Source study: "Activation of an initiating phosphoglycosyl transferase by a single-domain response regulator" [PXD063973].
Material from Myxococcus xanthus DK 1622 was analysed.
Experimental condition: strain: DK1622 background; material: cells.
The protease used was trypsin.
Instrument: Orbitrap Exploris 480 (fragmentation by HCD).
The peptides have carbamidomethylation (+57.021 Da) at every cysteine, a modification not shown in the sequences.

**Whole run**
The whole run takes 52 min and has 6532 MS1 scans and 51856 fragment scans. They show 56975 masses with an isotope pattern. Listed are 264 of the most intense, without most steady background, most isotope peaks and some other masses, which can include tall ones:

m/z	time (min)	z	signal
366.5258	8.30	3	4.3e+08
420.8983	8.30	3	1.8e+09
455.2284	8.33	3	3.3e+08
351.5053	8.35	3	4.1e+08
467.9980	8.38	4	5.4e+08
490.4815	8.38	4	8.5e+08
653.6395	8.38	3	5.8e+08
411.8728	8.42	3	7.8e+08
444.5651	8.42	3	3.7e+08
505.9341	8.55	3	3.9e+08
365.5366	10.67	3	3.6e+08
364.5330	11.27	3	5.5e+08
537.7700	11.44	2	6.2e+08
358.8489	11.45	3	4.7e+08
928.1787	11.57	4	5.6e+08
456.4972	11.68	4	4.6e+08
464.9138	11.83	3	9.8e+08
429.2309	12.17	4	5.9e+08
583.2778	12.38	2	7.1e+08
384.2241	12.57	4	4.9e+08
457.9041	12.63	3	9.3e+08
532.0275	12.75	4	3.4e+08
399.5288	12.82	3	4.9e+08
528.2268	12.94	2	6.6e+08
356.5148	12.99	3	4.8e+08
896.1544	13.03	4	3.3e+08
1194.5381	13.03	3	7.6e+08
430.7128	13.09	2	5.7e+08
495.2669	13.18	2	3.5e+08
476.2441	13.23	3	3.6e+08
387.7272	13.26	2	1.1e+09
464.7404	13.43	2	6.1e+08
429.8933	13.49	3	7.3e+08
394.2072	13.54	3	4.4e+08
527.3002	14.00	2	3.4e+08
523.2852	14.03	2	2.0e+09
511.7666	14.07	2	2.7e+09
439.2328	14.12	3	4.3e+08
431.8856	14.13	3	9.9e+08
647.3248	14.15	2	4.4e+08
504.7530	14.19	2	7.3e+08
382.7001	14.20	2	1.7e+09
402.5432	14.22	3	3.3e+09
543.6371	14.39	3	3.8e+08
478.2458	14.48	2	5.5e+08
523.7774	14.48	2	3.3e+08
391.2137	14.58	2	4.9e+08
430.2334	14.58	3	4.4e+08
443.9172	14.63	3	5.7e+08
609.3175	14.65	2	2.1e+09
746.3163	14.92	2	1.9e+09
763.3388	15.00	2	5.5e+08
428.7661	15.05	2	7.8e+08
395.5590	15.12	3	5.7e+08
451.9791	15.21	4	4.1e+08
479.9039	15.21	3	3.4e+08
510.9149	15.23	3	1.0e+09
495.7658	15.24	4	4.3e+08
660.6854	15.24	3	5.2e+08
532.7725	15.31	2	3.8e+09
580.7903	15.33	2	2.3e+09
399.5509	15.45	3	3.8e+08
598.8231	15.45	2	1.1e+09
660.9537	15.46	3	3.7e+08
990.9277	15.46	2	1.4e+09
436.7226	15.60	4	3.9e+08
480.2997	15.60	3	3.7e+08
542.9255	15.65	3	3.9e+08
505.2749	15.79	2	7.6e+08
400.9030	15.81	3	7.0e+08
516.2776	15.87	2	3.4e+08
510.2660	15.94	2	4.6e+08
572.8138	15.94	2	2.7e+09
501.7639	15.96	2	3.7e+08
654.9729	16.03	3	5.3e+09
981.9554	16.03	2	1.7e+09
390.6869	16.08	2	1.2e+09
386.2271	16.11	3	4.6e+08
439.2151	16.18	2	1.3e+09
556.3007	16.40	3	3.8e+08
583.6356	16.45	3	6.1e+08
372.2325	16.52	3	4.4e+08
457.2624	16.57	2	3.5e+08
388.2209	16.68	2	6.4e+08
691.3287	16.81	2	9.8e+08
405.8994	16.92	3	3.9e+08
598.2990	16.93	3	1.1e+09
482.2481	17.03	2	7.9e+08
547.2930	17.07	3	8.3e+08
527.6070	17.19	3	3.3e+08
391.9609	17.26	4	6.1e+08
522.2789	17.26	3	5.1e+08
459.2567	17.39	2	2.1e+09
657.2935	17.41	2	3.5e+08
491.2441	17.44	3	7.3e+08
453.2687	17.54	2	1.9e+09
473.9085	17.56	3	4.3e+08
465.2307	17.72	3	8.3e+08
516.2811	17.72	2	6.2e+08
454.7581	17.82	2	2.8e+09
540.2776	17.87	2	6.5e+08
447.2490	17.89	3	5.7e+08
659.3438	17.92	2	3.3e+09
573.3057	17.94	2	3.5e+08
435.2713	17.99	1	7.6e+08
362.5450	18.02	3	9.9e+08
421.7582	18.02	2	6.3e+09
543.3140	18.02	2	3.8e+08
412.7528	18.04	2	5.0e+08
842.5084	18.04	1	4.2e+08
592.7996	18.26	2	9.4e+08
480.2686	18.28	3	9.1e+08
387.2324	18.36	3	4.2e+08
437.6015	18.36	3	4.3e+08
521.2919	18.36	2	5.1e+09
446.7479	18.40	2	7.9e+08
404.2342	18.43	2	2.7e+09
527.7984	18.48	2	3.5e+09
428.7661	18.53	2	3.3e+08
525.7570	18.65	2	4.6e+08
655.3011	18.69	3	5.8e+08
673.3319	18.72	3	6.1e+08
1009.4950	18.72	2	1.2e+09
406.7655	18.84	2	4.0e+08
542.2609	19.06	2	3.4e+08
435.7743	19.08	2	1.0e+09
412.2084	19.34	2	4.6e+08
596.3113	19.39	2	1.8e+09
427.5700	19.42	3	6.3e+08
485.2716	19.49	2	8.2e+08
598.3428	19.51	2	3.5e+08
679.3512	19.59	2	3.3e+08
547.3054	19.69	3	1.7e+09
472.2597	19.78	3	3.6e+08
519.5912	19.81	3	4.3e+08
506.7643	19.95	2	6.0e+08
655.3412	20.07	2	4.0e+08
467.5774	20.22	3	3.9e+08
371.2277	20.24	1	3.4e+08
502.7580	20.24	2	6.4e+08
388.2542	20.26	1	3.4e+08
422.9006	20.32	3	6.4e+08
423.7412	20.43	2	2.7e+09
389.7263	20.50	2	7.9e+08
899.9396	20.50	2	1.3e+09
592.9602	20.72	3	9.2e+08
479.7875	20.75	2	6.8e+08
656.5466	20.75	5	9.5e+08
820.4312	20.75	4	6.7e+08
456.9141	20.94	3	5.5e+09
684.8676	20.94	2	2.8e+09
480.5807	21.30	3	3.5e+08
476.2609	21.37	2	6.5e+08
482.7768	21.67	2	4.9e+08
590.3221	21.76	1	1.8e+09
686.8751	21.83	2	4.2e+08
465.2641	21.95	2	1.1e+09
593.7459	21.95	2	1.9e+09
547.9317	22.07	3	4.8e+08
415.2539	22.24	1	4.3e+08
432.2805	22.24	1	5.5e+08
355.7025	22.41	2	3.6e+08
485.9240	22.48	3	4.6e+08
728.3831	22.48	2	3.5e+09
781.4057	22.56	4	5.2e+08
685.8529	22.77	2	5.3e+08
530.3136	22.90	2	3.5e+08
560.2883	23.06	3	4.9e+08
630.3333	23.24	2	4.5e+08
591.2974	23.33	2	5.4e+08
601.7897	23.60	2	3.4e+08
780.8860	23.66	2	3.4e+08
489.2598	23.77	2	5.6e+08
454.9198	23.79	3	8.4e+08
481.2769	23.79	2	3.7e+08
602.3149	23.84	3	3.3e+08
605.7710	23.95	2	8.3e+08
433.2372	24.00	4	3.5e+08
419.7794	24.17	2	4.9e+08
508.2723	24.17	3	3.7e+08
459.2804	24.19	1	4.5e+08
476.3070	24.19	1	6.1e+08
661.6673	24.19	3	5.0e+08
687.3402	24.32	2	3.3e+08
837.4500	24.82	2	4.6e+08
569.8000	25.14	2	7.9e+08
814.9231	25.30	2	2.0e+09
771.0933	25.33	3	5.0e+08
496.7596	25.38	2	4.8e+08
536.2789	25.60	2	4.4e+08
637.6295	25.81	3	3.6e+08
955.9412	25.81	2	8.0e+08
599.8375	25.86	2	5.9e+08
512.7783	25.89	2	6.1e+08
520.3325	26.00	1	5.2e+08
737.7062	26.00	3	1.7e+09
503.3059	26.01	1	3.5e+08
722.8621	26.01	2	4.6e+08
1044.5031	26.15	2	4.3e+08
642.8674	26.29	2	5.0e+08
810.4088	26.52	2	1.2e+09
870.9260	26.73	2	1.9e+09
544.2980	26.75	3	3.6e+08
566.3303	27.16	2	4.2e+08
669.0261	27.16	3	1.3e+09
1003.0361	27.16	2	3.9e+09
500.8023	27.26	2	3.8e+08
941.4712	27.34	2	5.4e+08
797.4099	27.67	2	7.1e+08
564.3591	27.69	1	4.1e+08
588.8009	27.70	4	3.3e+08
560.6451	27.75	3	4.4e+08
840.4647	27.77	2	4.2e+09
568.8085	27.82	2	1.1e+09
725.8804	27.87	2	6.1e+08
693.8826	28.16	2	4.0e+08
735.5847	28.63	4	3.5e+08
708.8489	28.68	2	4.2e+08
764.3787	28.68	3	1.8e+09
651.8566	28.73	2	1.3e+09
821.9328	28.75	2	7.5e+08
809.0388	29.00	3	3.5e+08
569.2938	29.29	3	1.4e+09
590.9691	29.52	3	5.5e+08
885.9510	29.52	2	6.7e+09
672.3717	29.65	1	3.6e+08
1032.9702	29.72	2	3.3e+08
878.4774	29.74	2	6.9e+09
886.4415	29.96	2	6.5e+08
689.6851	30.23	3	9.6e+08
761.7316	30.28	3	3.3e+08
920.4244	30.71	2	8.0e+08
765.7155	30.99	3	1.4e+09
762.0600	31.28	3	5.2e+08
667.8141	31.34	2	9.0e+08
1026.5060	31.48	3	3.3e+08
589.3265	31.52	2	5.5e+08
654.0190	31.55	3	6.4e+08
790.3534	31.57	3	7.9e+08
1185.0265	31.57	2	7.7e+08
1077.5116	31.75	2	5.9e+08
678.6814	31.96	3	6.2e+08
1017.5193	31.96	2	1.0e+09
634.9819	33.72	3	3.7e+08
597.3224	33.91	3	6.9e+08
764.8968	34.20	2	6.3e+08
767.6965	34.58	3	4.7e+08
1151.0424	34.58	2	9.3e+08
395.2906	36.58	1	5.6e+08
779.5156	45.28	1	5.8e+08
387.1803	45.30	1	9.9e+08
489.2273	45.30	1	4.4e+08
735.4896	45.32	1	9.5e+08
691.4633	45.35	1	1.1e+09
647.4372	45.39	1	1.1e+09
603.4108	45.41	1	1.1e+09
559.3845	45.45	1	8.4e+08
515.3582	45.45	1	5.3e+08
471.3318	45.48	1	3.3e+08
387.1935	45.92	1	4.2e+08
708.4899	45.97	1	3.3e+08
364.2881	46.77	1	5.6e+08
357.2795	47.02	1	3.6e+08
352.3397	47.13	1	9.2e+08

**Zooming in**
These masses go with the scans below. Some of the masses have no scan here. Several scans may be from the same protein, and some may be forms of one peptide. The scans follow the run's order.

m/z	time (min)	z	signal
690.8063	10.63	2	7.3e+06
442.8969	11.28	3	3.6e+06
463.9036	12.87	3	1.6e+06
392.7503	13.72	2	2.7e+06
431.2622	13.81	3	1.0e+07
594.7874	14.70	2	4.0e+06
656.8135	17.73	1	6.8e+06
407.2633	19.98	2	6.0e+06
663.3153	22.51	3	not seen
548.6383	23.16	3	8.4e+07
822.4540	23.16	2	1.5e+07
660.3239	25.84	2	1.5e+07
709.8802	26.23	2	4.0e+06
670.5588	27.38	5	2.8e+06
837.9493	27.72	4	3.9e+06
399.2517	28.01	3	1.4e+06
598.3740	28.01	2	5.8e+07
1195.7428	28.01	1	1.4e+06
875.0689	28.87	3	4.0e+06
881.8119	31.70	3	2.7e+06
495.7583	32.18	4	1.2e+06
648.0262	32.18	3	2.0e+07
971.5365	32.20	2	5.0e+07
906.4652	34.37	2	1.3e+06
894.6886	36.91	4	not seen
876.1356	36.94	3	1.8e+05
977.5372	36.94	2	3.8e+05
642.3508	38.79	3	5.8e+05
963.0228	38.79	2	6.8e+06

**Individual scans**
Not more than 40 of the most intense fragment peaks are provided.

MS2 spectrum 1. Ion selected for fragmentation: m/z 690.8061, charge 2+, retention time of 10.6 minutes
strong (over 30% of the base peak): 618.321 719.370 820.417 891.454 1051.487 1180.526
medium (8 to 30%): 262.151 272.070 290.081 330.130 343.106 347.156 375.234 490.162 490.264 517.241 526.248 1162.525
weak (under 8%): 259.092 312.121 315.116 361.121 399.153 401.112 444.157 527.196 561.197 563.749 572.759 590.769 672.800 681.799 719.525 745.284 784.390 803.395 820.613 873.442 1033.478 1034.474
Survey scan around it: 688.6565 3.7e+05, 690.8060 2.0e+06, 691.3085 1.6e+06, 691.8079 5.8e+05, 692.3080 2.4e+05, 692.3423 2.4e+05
Proposed sequence: AEECATTQDISR
Certainty: 99%
Protein: acetyl-CoA C-acetyltransferase (MXAN_3791, Q1D5V0)
Annotation:
259.092  int. EE
262.151  y2
272.070  int. EC-H2O
290.081  int. EC
312.121  b3-H2O
330.130  b3
343.106  int. ECA-H2O
361.121  int. ECA
375.234  y3
490.162  b4
490.264  y4
517.241  y9-H2O++
526.248  y9++
561.197  b5
590.769  y10++
618.321  y5
681.799  precursor-H2O++
719.370  y6
745.284  b7-H2O
803.395  y7-NH3
820.417  y7
873.442  y8-H2O
891.454  y8
1033.478  y9-H2O
1034.474  y9-H2O 13C
1051.487  y9
1162.525  y10-H2O
1180.526  y10

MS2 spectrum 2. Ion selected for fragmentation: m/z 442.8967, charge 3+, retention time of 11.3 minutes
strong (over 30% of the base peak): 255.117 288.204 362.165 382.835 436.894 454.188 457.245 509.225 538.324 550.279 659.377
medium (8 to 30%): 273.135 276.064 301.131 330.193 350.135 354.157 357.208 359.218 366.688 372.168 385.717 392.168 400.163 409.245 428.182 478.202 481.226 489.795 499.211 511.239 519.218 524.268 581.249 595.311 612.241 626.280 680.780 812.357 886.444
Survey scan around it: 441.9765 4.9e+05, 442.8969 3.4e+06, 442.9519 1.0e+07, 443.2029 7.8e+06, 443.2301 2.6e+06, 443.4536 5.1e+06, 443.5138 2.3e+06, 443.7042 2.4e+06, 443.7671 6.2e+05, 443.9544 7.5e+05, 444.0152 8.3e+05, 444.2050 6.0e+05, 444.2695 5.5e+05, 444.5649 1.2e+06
Proposed sequence: QVGEAEGRPDLR
Certainty: 90%
Protein: Sporulation initiation inhibitor protein (MXAN_5815, Q1D071)
Annotation:
288.204  y2
357.208  y6++
436.894  precursor-H2O+++
457.245  y8++
511.239  b10-H2O++
550.279  y10++

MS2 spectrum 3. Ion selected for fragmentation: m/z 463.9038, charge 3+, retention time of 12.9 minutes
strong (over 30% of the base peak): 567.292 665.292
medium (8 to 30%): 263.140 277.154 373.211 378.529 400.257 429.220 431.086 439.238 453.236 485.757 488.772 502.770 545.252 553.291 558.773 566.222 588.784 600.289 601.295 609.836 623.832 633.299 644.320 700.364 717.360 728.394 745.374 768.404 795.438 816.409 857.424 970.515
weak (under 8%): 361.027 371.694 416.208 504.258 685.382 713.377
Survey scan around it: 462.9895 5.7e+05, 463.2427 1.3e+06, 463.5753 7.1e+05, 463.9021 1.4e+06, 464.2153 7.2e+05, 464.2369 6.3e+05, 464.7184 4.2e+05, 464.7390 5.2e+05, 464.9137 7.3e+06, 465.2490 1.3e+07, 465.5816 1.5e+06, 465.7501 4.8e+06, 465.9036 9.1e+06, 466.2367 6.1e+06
Proposed sequence: RVCEVLEGHYK
Certainty: 90%
Protein: Methyltransferase, FkbM family (MXAN_0954, Q1DDQ8)
Annotation:
416.208  b3
504.258  y4
545.252  b4
633.299  y5
644.320  b5

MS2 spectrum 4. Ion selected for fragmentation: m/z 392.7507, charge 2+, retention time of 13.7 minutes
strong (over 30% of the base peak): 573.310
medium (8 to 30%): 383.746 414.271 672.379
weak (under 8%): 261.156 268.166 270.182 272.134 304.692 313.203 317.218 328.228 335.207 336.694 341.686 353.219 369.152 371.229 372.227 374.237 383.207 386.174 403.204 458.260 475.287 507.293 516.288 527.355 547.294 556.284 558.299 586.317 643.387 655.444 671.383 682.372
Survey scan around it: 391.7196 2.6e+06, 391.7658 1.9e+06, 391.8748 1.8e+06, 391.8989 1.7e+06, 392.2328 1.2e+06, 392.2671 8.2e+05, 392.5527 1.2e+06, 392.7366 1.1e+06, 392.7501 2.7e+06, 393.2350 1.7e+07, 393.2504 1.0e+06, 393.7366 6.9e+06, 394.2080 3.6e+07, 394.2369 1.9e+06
Proposed sequence: EKIPGLK
Certainty: 99%
Protein: acetyl-CoA C-acetyltransferase (MXAN_3791, Q1D5V0)
Annotation:
317.218  y3
328.228  y6++
353.219  b3-H2O
371.229  b3
383.746  precursor-H2O++
414.271  y4
507.293  b5-H2O
527.355  y5
655.444  y6
Apparently also in the isolation window: KVTEAGLTINK (3+), giving y2 261.156, y3 374.237, b4 458.260, y4 475.287, b6 586.317

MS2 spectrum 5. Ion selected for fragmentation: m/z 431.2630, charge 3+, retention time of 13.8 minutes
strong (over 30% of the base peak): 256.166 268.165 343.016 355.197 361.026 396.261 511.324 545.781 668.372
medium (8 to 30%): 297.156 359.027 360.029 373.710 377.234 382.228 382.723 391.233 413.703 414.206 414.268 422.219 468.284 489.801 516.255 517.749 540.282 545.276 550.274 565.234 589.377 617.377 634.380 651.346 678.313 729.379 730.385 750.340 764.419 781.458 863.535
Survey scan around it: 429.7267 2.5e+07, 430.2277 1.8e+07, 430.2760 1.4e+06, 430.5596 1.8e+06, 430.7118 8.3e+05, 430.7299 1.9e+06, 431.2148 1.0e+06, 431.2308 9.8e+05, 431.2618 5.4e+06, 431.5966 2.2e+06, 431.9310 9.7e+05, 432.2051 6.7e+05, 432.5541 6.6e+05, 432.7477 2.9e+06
Proposed sequence: NAKPEKIPGLKP
Certainty: 99%
Protein: acetyl-CoA C-acetyltransferase (MXAN_3791, Q1D5V0)
Annotation:
256.166  y5++
268.165  int. IPG
297.156  b3-NH3
355.197  int. KPE
382.228  b7-H2O++
382.723  b7-NH3++
391.233  b7++
396.261  y4-H2O
414.268  y4
468.284  int. PEKI
489.801  y9++
511.324  y5
540.282  b5
589.377  y11++
651.346  b6-NH3
668.372  b6
764.419  b7-NH3
781.458  b7
863.535  y8-H2O

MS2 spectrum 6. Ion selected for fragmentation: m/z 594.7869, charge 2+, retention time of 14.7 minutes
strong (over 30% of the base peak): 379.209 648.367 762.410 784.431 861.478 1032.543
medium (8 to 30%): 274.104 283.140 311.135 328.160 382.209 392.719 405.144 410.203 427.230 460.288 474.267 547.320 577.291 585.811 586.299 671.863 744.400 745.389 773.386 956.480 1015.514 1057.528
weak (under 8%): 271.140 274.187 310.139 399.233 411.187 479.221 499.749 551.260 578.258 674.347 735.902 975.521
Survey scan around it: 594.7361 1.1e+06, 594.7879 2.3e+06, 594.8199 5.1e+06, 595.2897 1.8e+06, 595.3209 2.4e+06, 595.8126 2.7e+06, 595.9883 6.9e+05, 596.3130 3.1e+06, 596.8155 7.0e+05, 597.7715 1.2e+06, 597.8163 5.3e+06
Proposed sequence: MTGDPNVAEVR
Certainty: 99%
Protein: Response regulator (MXAN_6046, Q1CZJ2)
Annotation:
274.104  int. TGD
274.187  y2
382.209  int. PNVA
392.719  y7++
405.144  b4
474.267  y4
784.431  y7
956.480  y9
1057.528  y10

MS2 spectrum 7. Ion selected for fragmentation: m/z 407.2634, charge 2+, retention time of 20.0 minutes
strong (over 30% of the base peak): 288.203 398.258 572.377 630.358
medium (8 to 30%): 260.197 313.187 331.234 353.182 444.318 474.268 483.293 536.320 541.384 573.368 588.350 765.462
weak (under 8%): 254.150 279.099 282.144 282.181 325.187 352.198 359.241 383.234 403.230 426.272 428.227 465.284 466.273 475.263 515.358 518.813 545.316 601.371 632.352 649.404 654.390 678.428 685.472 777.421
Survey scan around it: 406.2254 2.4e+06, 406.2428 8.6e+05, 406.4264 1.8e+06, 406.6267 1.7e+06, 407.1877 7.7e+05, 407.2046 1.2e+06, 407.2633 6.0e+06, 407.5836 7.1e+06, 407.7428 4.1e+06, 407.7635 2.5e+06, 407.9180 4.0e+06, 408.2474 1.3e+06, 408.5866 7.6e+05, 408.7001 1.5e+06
Proposed sequence: QLGAIAIK
Certainty: 99%
Protein: acetyl-CoA C-acetyltransferase (MXAN_3791, Q1D5V0)
Annotation:
260.197  y2
282.144  b3-NH3
313.187  int. GAIA
331.234  y3
352.198  b4-H2O
353.182  b4-NH3
398.258  precursor-H2O++
444.318  y4
465.284  b5-H2O
483.293  b5
515.358  y5
536.320  b6-H2O
572.377  y6
649.404  b7-H2O

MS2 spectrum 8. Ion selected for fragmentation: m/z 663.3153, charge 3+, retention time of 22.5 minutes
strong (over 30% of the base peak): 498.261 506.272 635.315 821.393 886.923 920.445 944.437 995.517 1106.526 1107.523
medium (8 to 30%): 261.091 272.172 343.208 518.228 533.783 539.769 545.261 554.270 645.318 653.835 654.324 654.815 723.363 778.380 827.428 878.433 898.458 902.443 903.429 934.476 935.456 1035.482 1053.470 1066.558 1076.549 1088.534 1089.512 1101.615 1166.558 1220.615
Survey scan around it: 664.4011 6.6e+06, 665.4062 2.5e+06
Proposed sequence: VDEAQSHGQTIWEYAPR at M+1
Certainty: 99%
Protein: Sporulation initiation inhibitor protein (MXAN_5815, Q1D071)
Annotation:
272.172  y2
343.208  y3
506.272  y4
518.228  b10-H2O++
635.315  y5
778.380  y13-NH3++
821.393  y6
886.923  y15++
934.476  y7
944.437  y16++
1053.470  b10
1166.558  b11
1220.615  y10

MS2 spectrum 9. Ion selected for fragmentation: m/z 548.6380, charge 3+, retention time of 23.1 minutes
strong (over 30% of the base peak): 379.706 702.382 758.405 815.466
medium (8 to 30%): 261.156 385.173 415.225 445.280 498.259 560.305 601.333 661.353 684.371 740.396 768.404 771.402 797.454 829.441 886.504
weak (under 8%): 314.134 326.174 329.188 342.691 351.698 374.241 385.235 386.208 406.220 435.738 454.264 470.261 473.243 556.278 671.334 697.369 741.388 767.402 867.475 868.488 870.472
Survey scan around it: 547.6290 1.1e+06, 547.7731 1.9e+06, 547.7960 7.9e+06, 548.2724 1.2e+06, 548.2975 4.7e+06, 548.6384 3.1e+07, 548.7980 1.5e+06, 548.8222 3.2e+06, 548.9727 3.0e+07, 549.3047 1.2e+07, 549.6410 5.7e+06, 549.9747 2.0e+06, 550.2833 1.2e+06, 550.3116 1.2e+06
Proposed sequence: KPVEFTIAPTDAINK
Certainty: 99%
Protein: acetyl-CoA C-acetyltransferase (MXAN_3791, Q1D5V0)
Annotation:
261.156  y2
314.134  int. PTD
326.174  int. PVE
342.691  b6-H2O++
351.698  b6++
374.241  y3
379.706  y7++
385.173  int. APTD
406.220  y8-H2O++
415.225  y8++
445.280  y4
454.264  b4
473.243  int. PVEF
498.259  int. PTDAI
560.305  y5
601.333  b5
661.353  y6
684.371  b6-H2O
702.382  b6
740.396  y7-H2O
758.405  y7
797.454  b7-H2O
815.466  b7
829.441  y8
868.488  b8-H2O
886.504  b8

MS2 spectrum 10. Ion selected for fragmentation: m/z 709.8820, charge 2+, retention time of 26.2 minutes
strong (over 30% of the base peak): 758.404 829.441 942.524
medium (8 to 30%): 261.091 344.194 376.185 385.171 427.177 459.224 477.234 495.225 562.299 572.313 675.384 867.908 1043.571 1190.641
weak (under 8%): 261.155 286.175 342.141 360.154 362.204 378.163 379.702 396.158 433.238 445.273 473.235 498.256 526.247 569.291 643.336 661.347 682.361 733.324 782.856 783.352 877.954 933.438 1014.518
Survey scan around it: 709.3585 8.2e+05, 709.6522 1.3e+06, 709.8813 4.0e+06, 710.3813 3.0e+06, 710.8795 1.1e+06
Against scan 9, the neutral mass is about 225.14 Da lighter. The peaks in common include that scan's y2, y4, y7++ and y8. Moved by the same mass: that scan's b5 to 376.185 (b3 here), b6 to 477.234 (b4 here), b8 to 661.347 (b6 here).
Proposed sequence: VEFTIAPTDAINK
Certainty: 99%
Protein: acetyl-CoA C-acetyltransferase (MXAN_3791, Q1D5V0)
Annotation:
261.155  y2
286.175  int. TIA
344.194  int. FTI-H2O
360.154  int. EFT-H2O
362.204  int. FTI
376.185  b3
378.163  int. EFT
379.702  y7++
385.171  int. APTD
445.273  y4
459.224  b4-H2O
477.234  b4
498.256  int. PTDAI
572.313  b5-H2O
643.336  b6-H2O
661.347  b6
758.404  b7
829.441  y8
942.524  y9
1043.571  y10
1190.641  y11

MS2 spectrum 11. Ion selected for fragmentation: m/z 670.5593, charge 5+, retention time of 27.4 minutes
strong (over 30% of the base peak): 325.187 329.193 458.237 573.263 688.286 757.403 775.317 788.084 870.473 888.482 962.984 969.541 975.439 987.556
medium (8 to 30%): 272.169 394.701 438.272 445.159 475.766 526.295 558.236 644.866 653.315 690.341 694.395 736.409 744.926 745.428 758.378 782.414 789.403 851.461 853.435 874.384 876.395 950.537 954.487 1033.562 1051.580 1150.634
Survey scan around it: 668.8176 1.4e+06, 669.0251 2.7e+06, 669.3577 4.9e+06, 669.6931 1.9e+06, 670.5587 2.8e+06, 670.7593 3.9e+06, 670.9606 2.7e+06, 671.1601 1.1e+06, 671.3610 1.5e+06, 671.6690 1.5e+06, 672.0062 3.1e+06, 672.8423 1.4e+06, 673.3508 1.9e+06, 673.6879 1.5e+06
Proposed sequence: EGLFKAEIVPVQIPGKKPEDVVTVSDDEGPR
Certainty: 90%
Protein: acetyl-CoA C-acetyltransferase (MXAN_3791, Q1D5V0)
Annotation:
272.169  y2
325.187  int. PVQ
329.193  y3
438.272  int. PVQI
458.237  y4
573.263  y5
688.286  y6
757.403  b7-H2O
758.378  b7-NH3
775.317  y7
788.084  y22+++
870.473  b8-H2O
874.384  y8
888.482  b8
954.487  y18-NH3++
962.984  y18++
969.541  b9-H2O
975.439  y9
987.556  b9

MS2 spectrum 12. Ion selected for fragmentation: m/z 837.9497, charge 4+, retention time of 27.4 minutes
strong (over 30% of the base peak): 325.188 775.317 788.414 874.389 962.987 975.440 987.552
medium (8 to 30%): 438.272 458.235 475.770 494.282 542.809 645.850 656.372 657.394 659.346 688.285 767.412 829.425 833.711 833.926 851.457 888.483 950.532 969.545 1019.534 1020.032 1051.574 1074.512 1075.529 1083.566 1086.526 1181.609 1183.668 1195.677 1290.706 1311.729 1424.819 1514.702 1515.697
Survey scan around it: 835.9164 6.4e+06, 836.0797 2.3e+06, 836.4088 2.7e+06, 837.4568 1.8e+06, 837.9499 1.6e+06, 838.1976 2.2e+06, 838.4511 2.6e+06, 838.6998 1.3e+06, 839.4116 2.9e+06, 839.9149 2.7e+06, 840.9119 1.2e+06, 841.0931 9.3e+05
The same neutral mass as scan 11, in a different charge state and at about the same time. Shared peaks include scan 11's b8, b9, y4, y6, y7, y8, y9 and y18++.
Proposed sequence: EGLFKAEIVPVQIPGKKPEDVVTVSDDEGPR
Certainty: 90%
Protein: acetyl-CoA C-acetyltransferase (MXAN_3791, Q1D5V0)
Annotation:
325.188  int. PVQ
438.272  int. PVQI
458.235  y4
494.282  b9++
542.809  b10++
656.372  b12++
688.285  y6
775.317  y7
874.389  y8
888.483  b8
962.987  y18++
969.545  b9-H2O
975.440  y9
987.552  b9
1019.534  y19++
1020.032  y19++ 13C
1074.512  y10
1083.566  y20++
1181.609  y22++
1183.668  b11
1311.729  b12
1424.819  b13
1514.702  y14
1515.697  y14 13C

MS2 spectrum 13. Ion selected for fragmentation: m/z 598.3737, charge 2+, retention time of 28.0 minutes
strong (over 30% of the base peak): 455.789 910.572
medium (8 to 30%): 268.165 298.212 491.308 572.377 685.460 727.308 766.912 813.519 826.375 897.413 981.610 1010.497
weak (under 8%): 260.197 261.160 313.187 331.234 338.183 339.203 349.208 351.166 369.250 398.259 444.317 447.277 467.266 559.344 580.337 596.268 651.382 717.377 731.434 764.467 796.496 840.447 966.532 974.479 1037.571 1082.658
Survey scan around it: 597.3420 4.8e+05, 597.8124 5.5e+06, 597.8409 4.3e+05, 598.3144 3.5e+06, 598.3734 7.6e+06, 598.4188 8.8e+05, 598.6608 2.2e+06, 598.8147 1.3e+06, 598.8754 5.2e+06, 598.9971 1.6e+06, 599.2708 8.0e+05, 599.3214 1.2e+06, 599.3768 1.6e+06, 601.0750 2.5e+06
Compared with scan 7, this peptide measures about 382.22 Da heavier. The peaks in common include that scan's y2, y3, y4 and y6.
Proposed sequence: LTAPQLGAIAIK
Certainty: 99%
Protein: acetyl-CoA C-acetyltransferase (MXAN_3791, Q1D5V0)
Annotation:
260.197  y2
268.165  b3-H2O
313.187  int. GAIA
331.234  y3
339.203  int. PQL
444.317  y4
447.277  y9-NH3++
455.789  y9++
491.308  y10++
572.377  y6
685.460  y7
796.496  y8-NH3
813.519  y8
910.572  y9
981.610  y10
1082.658  y11
Apparently also in the isolation window: AILAVMEEYR (2+), giving b3 298.212, y2 338.183, b4 369.250, y4 596.268, y5 727.308, y6 826.375, y7 897.413, y8 1010.497

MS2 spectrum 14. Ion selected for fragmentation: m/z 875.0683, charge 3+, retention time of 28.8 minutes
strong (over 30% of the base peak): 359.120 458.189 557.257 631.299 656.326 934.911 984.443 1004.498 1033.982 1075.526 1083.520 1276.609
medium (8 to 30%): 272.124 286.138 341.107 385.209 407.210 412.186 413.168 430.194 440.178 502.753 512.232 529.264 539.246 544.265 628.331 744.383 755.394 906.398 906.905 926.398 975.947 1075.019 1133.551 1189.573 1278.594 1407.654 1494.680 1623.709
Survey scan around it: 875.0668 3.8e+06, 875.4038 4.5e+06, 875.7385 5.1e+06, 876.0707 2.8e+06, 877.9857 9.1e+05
Proposed sequence: GDADVVVVGGMESMSNAPYISHTMR
Certainty: 99%
Protein: acetyl-CoA C-acetyltransferase (MXAN_3791, Q1D5V0)
Annotation:
286.138  int. ADV
341.107  b4-H2O
359.120  b4
385.209  int. ADVV
407.210  y3
430.194  a5
440.178  b5-H2O
458.189  b5
502.753  y8++
529.264  y9-H2O++
539.246  b6-H2O
544.265  y4
557.257  b6
628.331  a7
631.299  y5
656.326  b7
744.383  y6
755.394  b8
906.398  y16++
906.905  y16++ 13C
926.398  y17-NH3++
934.911  y17++
984.443  y18++
1004.498  y8
1033.982  y19++
1075.526  y9
1083.520  y20++
1189.573  y10
1276.609  y11
1407.654  y12
1494.680  y13

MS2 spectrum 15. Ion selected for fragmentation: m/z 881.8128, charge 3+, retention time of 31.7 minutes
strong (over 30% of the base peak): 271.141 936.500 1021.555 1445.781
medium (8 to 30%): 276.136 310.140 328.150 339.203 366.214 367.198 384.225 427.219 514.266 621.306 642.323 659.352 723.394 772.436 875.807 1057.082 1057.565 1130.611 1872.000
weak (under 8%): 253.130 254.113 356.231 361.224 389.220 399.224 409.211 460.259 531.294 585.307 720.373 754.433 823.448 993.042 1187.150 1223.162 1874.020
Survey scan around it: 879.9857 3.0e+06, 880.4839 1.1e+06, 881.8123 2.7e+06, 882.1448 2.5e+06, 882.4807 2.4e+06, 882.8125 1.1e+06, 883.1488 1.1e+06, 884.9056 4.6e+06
Proposed sequence: QAAIFAGLPETVPATTLNKVCGSGLK
Certainty: 90%
Protein: acetyl-CoA C-acetyltransferase (MXAN_3791, Q1D5V0)
Annotation:
253.130  b3-H2O
254.113  b3-NH3
271.141  b3
276.136  int. FAG
310.140  int. PET-H2O
328.150  int. PET
339.203  int. AGLP
356.231  a4
366.214  b4-H2O
367.198  b4-NH3
384.225  b4
389.220  int. IFAG
427.219  int. PETV
514.266  b5-NH3
531.294  b5
585.307  b6-NH3
621.306  y6
642.323  b7-NH3
659.352  b7
720.373  y7
723.394  y14++
754.433  b8-H2O
772.436  b8
823.448  y16++
875.807  precursor-H2O+++
936.500  y18++
993.042  y19++
1021.555  y20++
1057.082  y21++
1130.611  y22++
1187.150  y23++
1445.781  y14
1872.000  y18

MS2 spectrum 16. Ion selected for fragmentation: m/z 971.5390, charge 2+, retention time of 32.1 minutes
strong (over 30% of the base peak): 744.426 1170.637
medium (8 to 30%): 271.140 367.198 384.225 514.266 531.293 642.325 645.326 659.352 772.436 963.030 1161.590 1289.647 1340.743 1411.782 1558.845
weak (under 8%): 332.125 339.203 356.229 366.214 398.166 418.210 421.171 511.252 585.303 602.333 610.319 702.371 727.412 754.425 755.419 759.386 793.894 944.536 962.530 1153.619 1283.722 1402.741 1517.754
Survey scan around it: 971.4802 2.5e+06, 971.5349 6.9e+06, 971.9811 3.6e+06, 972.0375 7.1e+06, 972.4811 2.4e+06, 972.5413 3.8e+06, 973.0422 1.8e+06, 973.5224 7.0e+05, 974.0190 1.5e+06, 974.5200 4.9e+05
Against scan 15, this peptide measures about 701.35 Da lighter. Recurring here: scan 15's b3, b4, b5, b7 and b8. Moved by the same mass: that scan's y14 to 744.426 (y7 here), y18 to 1170.637 (y11 here).
Proposed sequence: QAAIFAGLPETVPATTLNK
Certainty: 90%
Protein: acetyl-CoA C-acetyltransferase (MXAN_3791, Q1D5V0)
Annotation:
271.140  b3
339.203  int. AGLP
356.229  y3-H2O
366.214  b4-H2O
367.198  b4-NH3
384.225  b4
514.266  b5-NH3
531.293  b5
585.303  b6-NH3
602.333  b6
642.325  b7-NH3
659.352  b7
744.426  y7
754.425  b8-H2O
772.436  b8
944.536  y9
962.530  precursor-H2O++
963.030  precursor-NH3++
1153.619  y11-NH3
1170.637  y11
1283.722  y12
1340.743  y13
1411.782  y14
1558.845  y15

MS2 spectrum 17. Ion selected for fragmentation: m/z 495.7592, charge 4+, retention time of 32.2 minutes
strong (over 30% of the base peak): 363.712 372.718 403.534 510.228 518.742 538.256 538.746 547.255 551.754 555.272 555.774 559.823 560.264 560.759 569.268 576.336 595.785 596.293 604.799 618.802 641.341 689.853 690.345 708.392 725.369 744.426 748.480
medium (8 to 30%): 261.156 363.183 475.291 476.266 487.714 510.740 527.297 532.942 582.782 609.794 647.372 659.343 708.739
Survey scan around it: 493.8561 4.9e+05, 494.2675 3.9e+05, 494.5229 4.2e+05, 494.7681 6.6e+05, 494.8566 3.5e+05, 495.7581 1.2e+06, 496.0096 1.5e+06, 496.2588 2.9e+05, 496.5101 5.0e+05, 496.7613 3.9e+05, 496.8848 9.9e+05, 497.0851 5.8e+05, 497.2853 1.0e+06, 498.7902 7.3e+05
Against scan 15, this peptide measures about 663.41 Da lighter. Shared peaks include scan 15's b7. Shifted by that mass, divided by the ion's charge: that scan's y18++ to 604.799 (y11++ here), y20++ to 689.853 (y13++ here), y21++ to 725.369 (y14++ here).
Proposed sequence: QAAIFAGLPETVPATTLNK, carrying a calcium ion in place of two protons (+37.947 Da) at an undetermined site
Certainty: 90%
Protein: acetyl-CoA C-acetyltransferase (MXAN_3791, Q1D5V0)
Annotation:
261.156  y2
363.712  y7-H2O++
372.718  y7++
475.291  y4
576.336  y5
595.785  y11-H2O++
596.293  y11-NH3++
604.799  y11++
641.341  b7-H2O
647.372  y6
659.343  b7
689.853  y13++
725.369  y14++
744.426  y7

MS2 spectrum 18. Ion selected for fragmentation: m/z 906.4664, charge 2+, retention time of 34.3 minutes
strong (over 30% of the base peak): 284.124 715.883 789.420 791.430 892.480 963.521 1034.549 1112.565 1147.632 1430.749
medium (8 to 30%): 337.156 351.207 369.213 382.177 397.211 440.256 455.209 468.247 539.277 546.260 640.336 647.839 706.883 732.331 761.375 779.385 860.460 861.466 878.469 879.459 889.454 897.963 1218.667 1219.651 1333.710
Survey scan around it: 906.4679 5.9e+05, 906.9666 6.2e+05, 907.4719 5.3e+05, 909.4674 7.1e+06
Proposed sequence: AYFPDALAATPLGYDVK
Certainty: 99%
Protein: Sporulation initiation inhibitor protein (MXAN_5815, Q1D071)
Annotation:
284.124  int. PDA
369.213  int. TPLG
382.177  b3
397.211  int. PDAL
468.247  int. PDALA
546.260  int. PLGYD
706.883  y14-H2O++
715.883  y14++
789.420  y15++
791.430  y7
892.480  y8
897.963  precursor-NH3++
963.521  y9
1034.549  y10
1147.632  y11
1218.667  y12
1333.710  y13
1430.749  y14

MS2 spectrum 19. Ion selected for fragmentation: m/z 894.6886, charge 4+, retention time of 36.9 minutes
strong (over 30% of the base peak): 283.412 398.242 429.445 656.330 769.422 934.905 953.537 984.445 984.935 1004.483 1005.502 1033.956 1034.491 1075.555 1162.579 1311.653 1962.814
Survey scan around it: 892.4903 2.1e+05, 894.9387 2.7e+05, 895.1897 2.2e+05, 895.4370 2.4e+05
Against scan 14, this peptide measures about 952.54 Da heavier. The peaks in common include scan 14's y8, y17++ and y18++. Shifted by that mass: that scan's b4 to 1311.653 (b15 here).
Proposed sequence: AVSAGAQAIALGDADVVVVGGMESMSNAPYISHTMR
Certainty: 90%
Protein: acetyl-CoA C-acetyltransferase (MXAN_3791, Q1D5V0)
Annotation:
656.330  b8
769.422  b9
934.905  y17++
953.537  b11
984.445  y18++
1004.483  y8
1033.956  y19++
1075.555  y9
1311.653  b15

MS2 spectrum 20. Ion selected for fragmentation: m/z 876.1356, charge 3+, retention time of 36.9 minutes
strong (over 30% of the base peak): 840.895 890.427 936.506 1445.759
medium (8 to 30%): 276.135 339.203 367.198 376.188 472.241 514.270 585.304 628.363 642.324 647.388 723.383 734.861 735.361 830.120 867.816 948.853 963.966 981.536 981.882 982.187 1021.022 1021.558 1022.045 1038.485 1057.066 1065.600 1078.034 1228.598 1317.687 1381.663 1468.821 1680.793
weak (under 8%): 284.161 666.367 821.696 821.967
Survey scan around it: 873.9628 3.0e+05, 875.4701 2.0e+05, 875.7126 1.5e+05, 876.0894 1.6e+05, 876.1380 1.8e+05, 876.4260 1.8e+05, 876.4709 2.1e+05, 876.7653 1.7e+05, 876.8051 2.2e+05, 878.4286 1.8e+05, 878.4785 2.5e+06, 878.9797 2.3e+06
Against scan 15, the neutral mass is about 17.03 Da lighter. Shared peaks include that scan's y14, y14++, y18++, y20++ and y21++. Shifted by that mass: that scan's b4 to 367.198, b5 to 514.270, b7 to 642.324.
Proposed sequence: (pyro)-QAAIFAGLPETVPATTLNKVCGSGLK
Certainty: 60%
Protein: acetyl-CoA C-acetyltransferase (MXAN_3791, Q1D5V0), if the peptide is right
Annotation:
276.135  int. FAG
339.203  a4
367.198  b4
514.270  b5
585.304  b6
642.324  b7
723.383  y14++
936.506  y18++
1021.558  y20++
1057.066  y21++
1445.759  y14

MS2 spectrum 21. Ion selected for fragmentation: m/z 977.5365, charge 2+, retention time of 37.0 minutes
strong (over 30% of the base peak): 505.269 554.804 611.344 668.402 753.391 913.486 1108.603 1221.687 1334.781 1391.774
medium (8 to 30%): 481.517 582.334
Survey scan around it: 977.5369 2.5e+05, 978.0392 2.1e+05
Proposed sequence: AGVKPEAVQEVILGCVLTA
Certainty: 80%
Protein: acetyl-CoA C-acetyltransferase (MXAN_3791, Q1D5V0), if the peptide is right
Annotation:
505.269  b10++
554.804  b11++
582.334  b6
611.344  b12++
1108.603  b11
1221.687  b12
1334.781  b13
1391.774  b14

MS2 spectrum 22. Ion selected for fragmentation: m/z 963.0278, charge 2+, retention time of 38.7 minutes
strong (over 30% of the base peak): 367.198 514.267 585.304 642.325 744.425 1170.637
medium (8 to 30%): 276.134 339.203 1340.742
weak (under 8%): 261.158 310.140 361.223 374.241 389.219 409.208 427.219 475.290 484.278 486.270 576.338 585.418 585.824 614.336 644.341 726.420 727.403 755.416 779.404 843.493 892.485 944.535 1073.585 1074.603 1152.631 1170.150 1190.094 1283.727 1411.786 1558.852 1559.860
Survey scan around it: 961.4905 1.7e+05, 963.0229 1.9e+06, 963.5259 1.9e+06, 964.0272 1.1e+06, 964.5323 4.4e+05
Compared with scan 16, this peptide measures about 17.02 Da lighter. Recurring here: that scan's y7, y9, y11, y12, y13, y14 and y15. Shifted by that mass: that scan's b4 to 367.198, b5 to 514.267, b6 to 585.304, b7 to 642.325, b8 to 755.416.
Proposed sequence: (pyro)-QAAIFAGLPETVPATTLNK
Certainty: 90%
Protein: acetyl-CoA C-acetyltransferase (MXAN_3791, Q1D5V0)
Annotation:
261.158  y2
276.134  int. FAG
339.203  a4
367.198  b4
374.241  y3
389.219  int. IFAG
427.219  int. PETV
475.290  y4
484.278  int. PATTL
486.270  a5
514.267  b5
576.338  y5
585.304  b6
585.824  y11++
642.325  b7
726.420  y7-H2O
727.403  y7-NH3
744.425  y7
755.416  b8
843.493  y8
944.535  y9
1073.585  y10
1152.631  y11-H2O
1170.637  y11
1283.727  y12
1340.742  y13
1411.786  y14
1558.852  y15
1559.860  y15 13C

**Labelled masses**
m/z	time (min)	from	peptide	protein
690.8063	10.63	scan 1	AEECATTQDISR	acetyl-CoA C-acetyltransferase (Q1D5V0)
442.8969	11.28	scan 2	QVGEAEGRPDLR	Sporulation initiation inhibitor protein (Q1D071)
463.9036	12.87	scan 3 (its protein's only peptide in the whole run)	RVCEVLEGHYK	Methyltransferase, FkbM family (Q1DDQ8) (rests on one peptide)
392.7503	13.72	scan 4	EKIPGLK	acetyl-CoA C-acetyltransferase (Q1D5V0)
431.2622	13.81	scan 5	NAKPEKIPGLKP	acetyl-CoA C-acetyltransferase (Q1D5V0)
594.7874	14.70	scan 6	MTGDPNVAEVR	Response regulator (Q1CZJ2)
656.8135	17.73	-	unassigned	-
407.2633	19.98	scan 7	QLGAIAIK	acetyl-CoA C-acetyltransferase (Q1D5V0)
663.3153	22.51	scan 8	VDEAQSHGQTIWEYAPR at M+1	Sporulation initiation inhibitor protein (Q1D071)
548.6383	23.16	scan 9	KPVEFTIAPTDAINK	acetyl-CoA C-acetyltransferase (Q1D5V0)
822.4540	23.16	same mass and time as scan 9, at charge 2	KPVEFTIAPTDAINK	acetyl-CoA C-acetyltransferase (Q1D5V0)
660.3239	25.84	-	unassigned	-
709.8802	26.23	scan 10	VEFTIAPTDAINK	acetyl-CoA C-acetyltransferase (Q1D5V0)
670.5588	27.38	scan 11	EGLFKAEIVPVQIPGKKPEDVVTVSDDEGPR	acetyl-CoA C-acetyltransferase (Q1D5V0)
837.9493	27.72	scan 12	EGLFKAEIVPVQIPGKKPEDVVTVSDDEGPR	acetyl-CoA C-acetyltransferase (Q1D5V0)
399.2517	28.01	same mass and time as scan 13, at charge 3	LTAPQLGAIAIK	acetyl-CoA C-acetyltransferase (Q1D5V0)
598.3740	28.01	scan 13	LTAPQLGAIAIK	acetyl-CoA C-acetyltransferase (Q1D5V0)
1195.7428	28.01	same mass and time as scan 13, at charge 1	LTAPQLGAIAIK	acetyl-CoA C-acetyltransferase (Q1D5V0)
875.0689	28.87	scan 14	GDADVVVVGGMESMSNAPYISHTMR	acetyl-CoA C-acetyltransferase (Q1D5V0)
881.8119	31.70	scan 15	QAAIFAGLPETVPATTLNKVCGSGLK	acetyl-CoA C-acetyltransferase (Q1D5V0)
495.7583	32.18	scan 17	QAAIFAGLPETVPATTLNK, carrying a calcium ion in place of two protons (+37.947 Da) at an undetermined site	acetyl-CoA C-acetyltransferase (Q1D5V0)
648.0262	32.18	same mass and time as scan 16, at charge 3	QAAIFAGLPETVPATTLNK	acetyl-CoA C-acetyltransferase (Q1D5V0)
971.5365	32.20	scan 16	QAAIFAGLPETVPATTLNK	acetyl-CoA C-acetyltransferase (Q1D5V0)
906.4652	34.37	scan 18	AYFPDALAATPLGYDVK	Sporulation initiation inhibitor protein (Q1D071)
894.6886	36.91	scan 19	AVSAGAQAIALGDADVVVVGGMESMSNAPYISHTMR	acetyl-CoA C-acetyltransferase (Q1D5V0)
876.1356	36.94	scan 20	(pyro)-QAAIFAGLPETVPATTLNKVCGSGLK (uncertain)	acetyl-CoA C-acetyltransferase (Q1D5V0), if the peptide is right
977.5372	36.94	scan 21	AGVKPEAVQEVILGCVLTA (uncertain)	acetyl-CoA C-acetyltransferase (Q1D5V0), if the peptide is right
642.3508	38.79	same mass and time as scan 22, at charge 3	(pyro)-QAAIFAGLPETVPATTLNK	acetyl-CoA C-acetyltransferase (Q1D5V0)
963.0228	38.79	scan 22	(pyro)-QAAIFAGLPETVPATTLNK	acetyl-CoA C-acetyltransferase (Q1D5V0)

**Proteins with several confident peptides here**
- Scans 1, 4, 5, 7, 9, 10, 11, 12, 13, 14, 15, 16, 17, 19 and 22: 12 peptides of acetyl-CoA C-acetyltransferase (MXAN_3791, Q1D5V0). These scans cover residues 25-36, 69-130, 162-173, 193-235 and 286-300 of its 393 residues. Scans 20 and 21 may belong here too.
- Scans 2, 8 and 18: 3 peptides of Sporulation initiation inhibitor protein (MXAN_5815, Q1D071). These scans cover residues 176-187 and 211-244 of its 273 residues.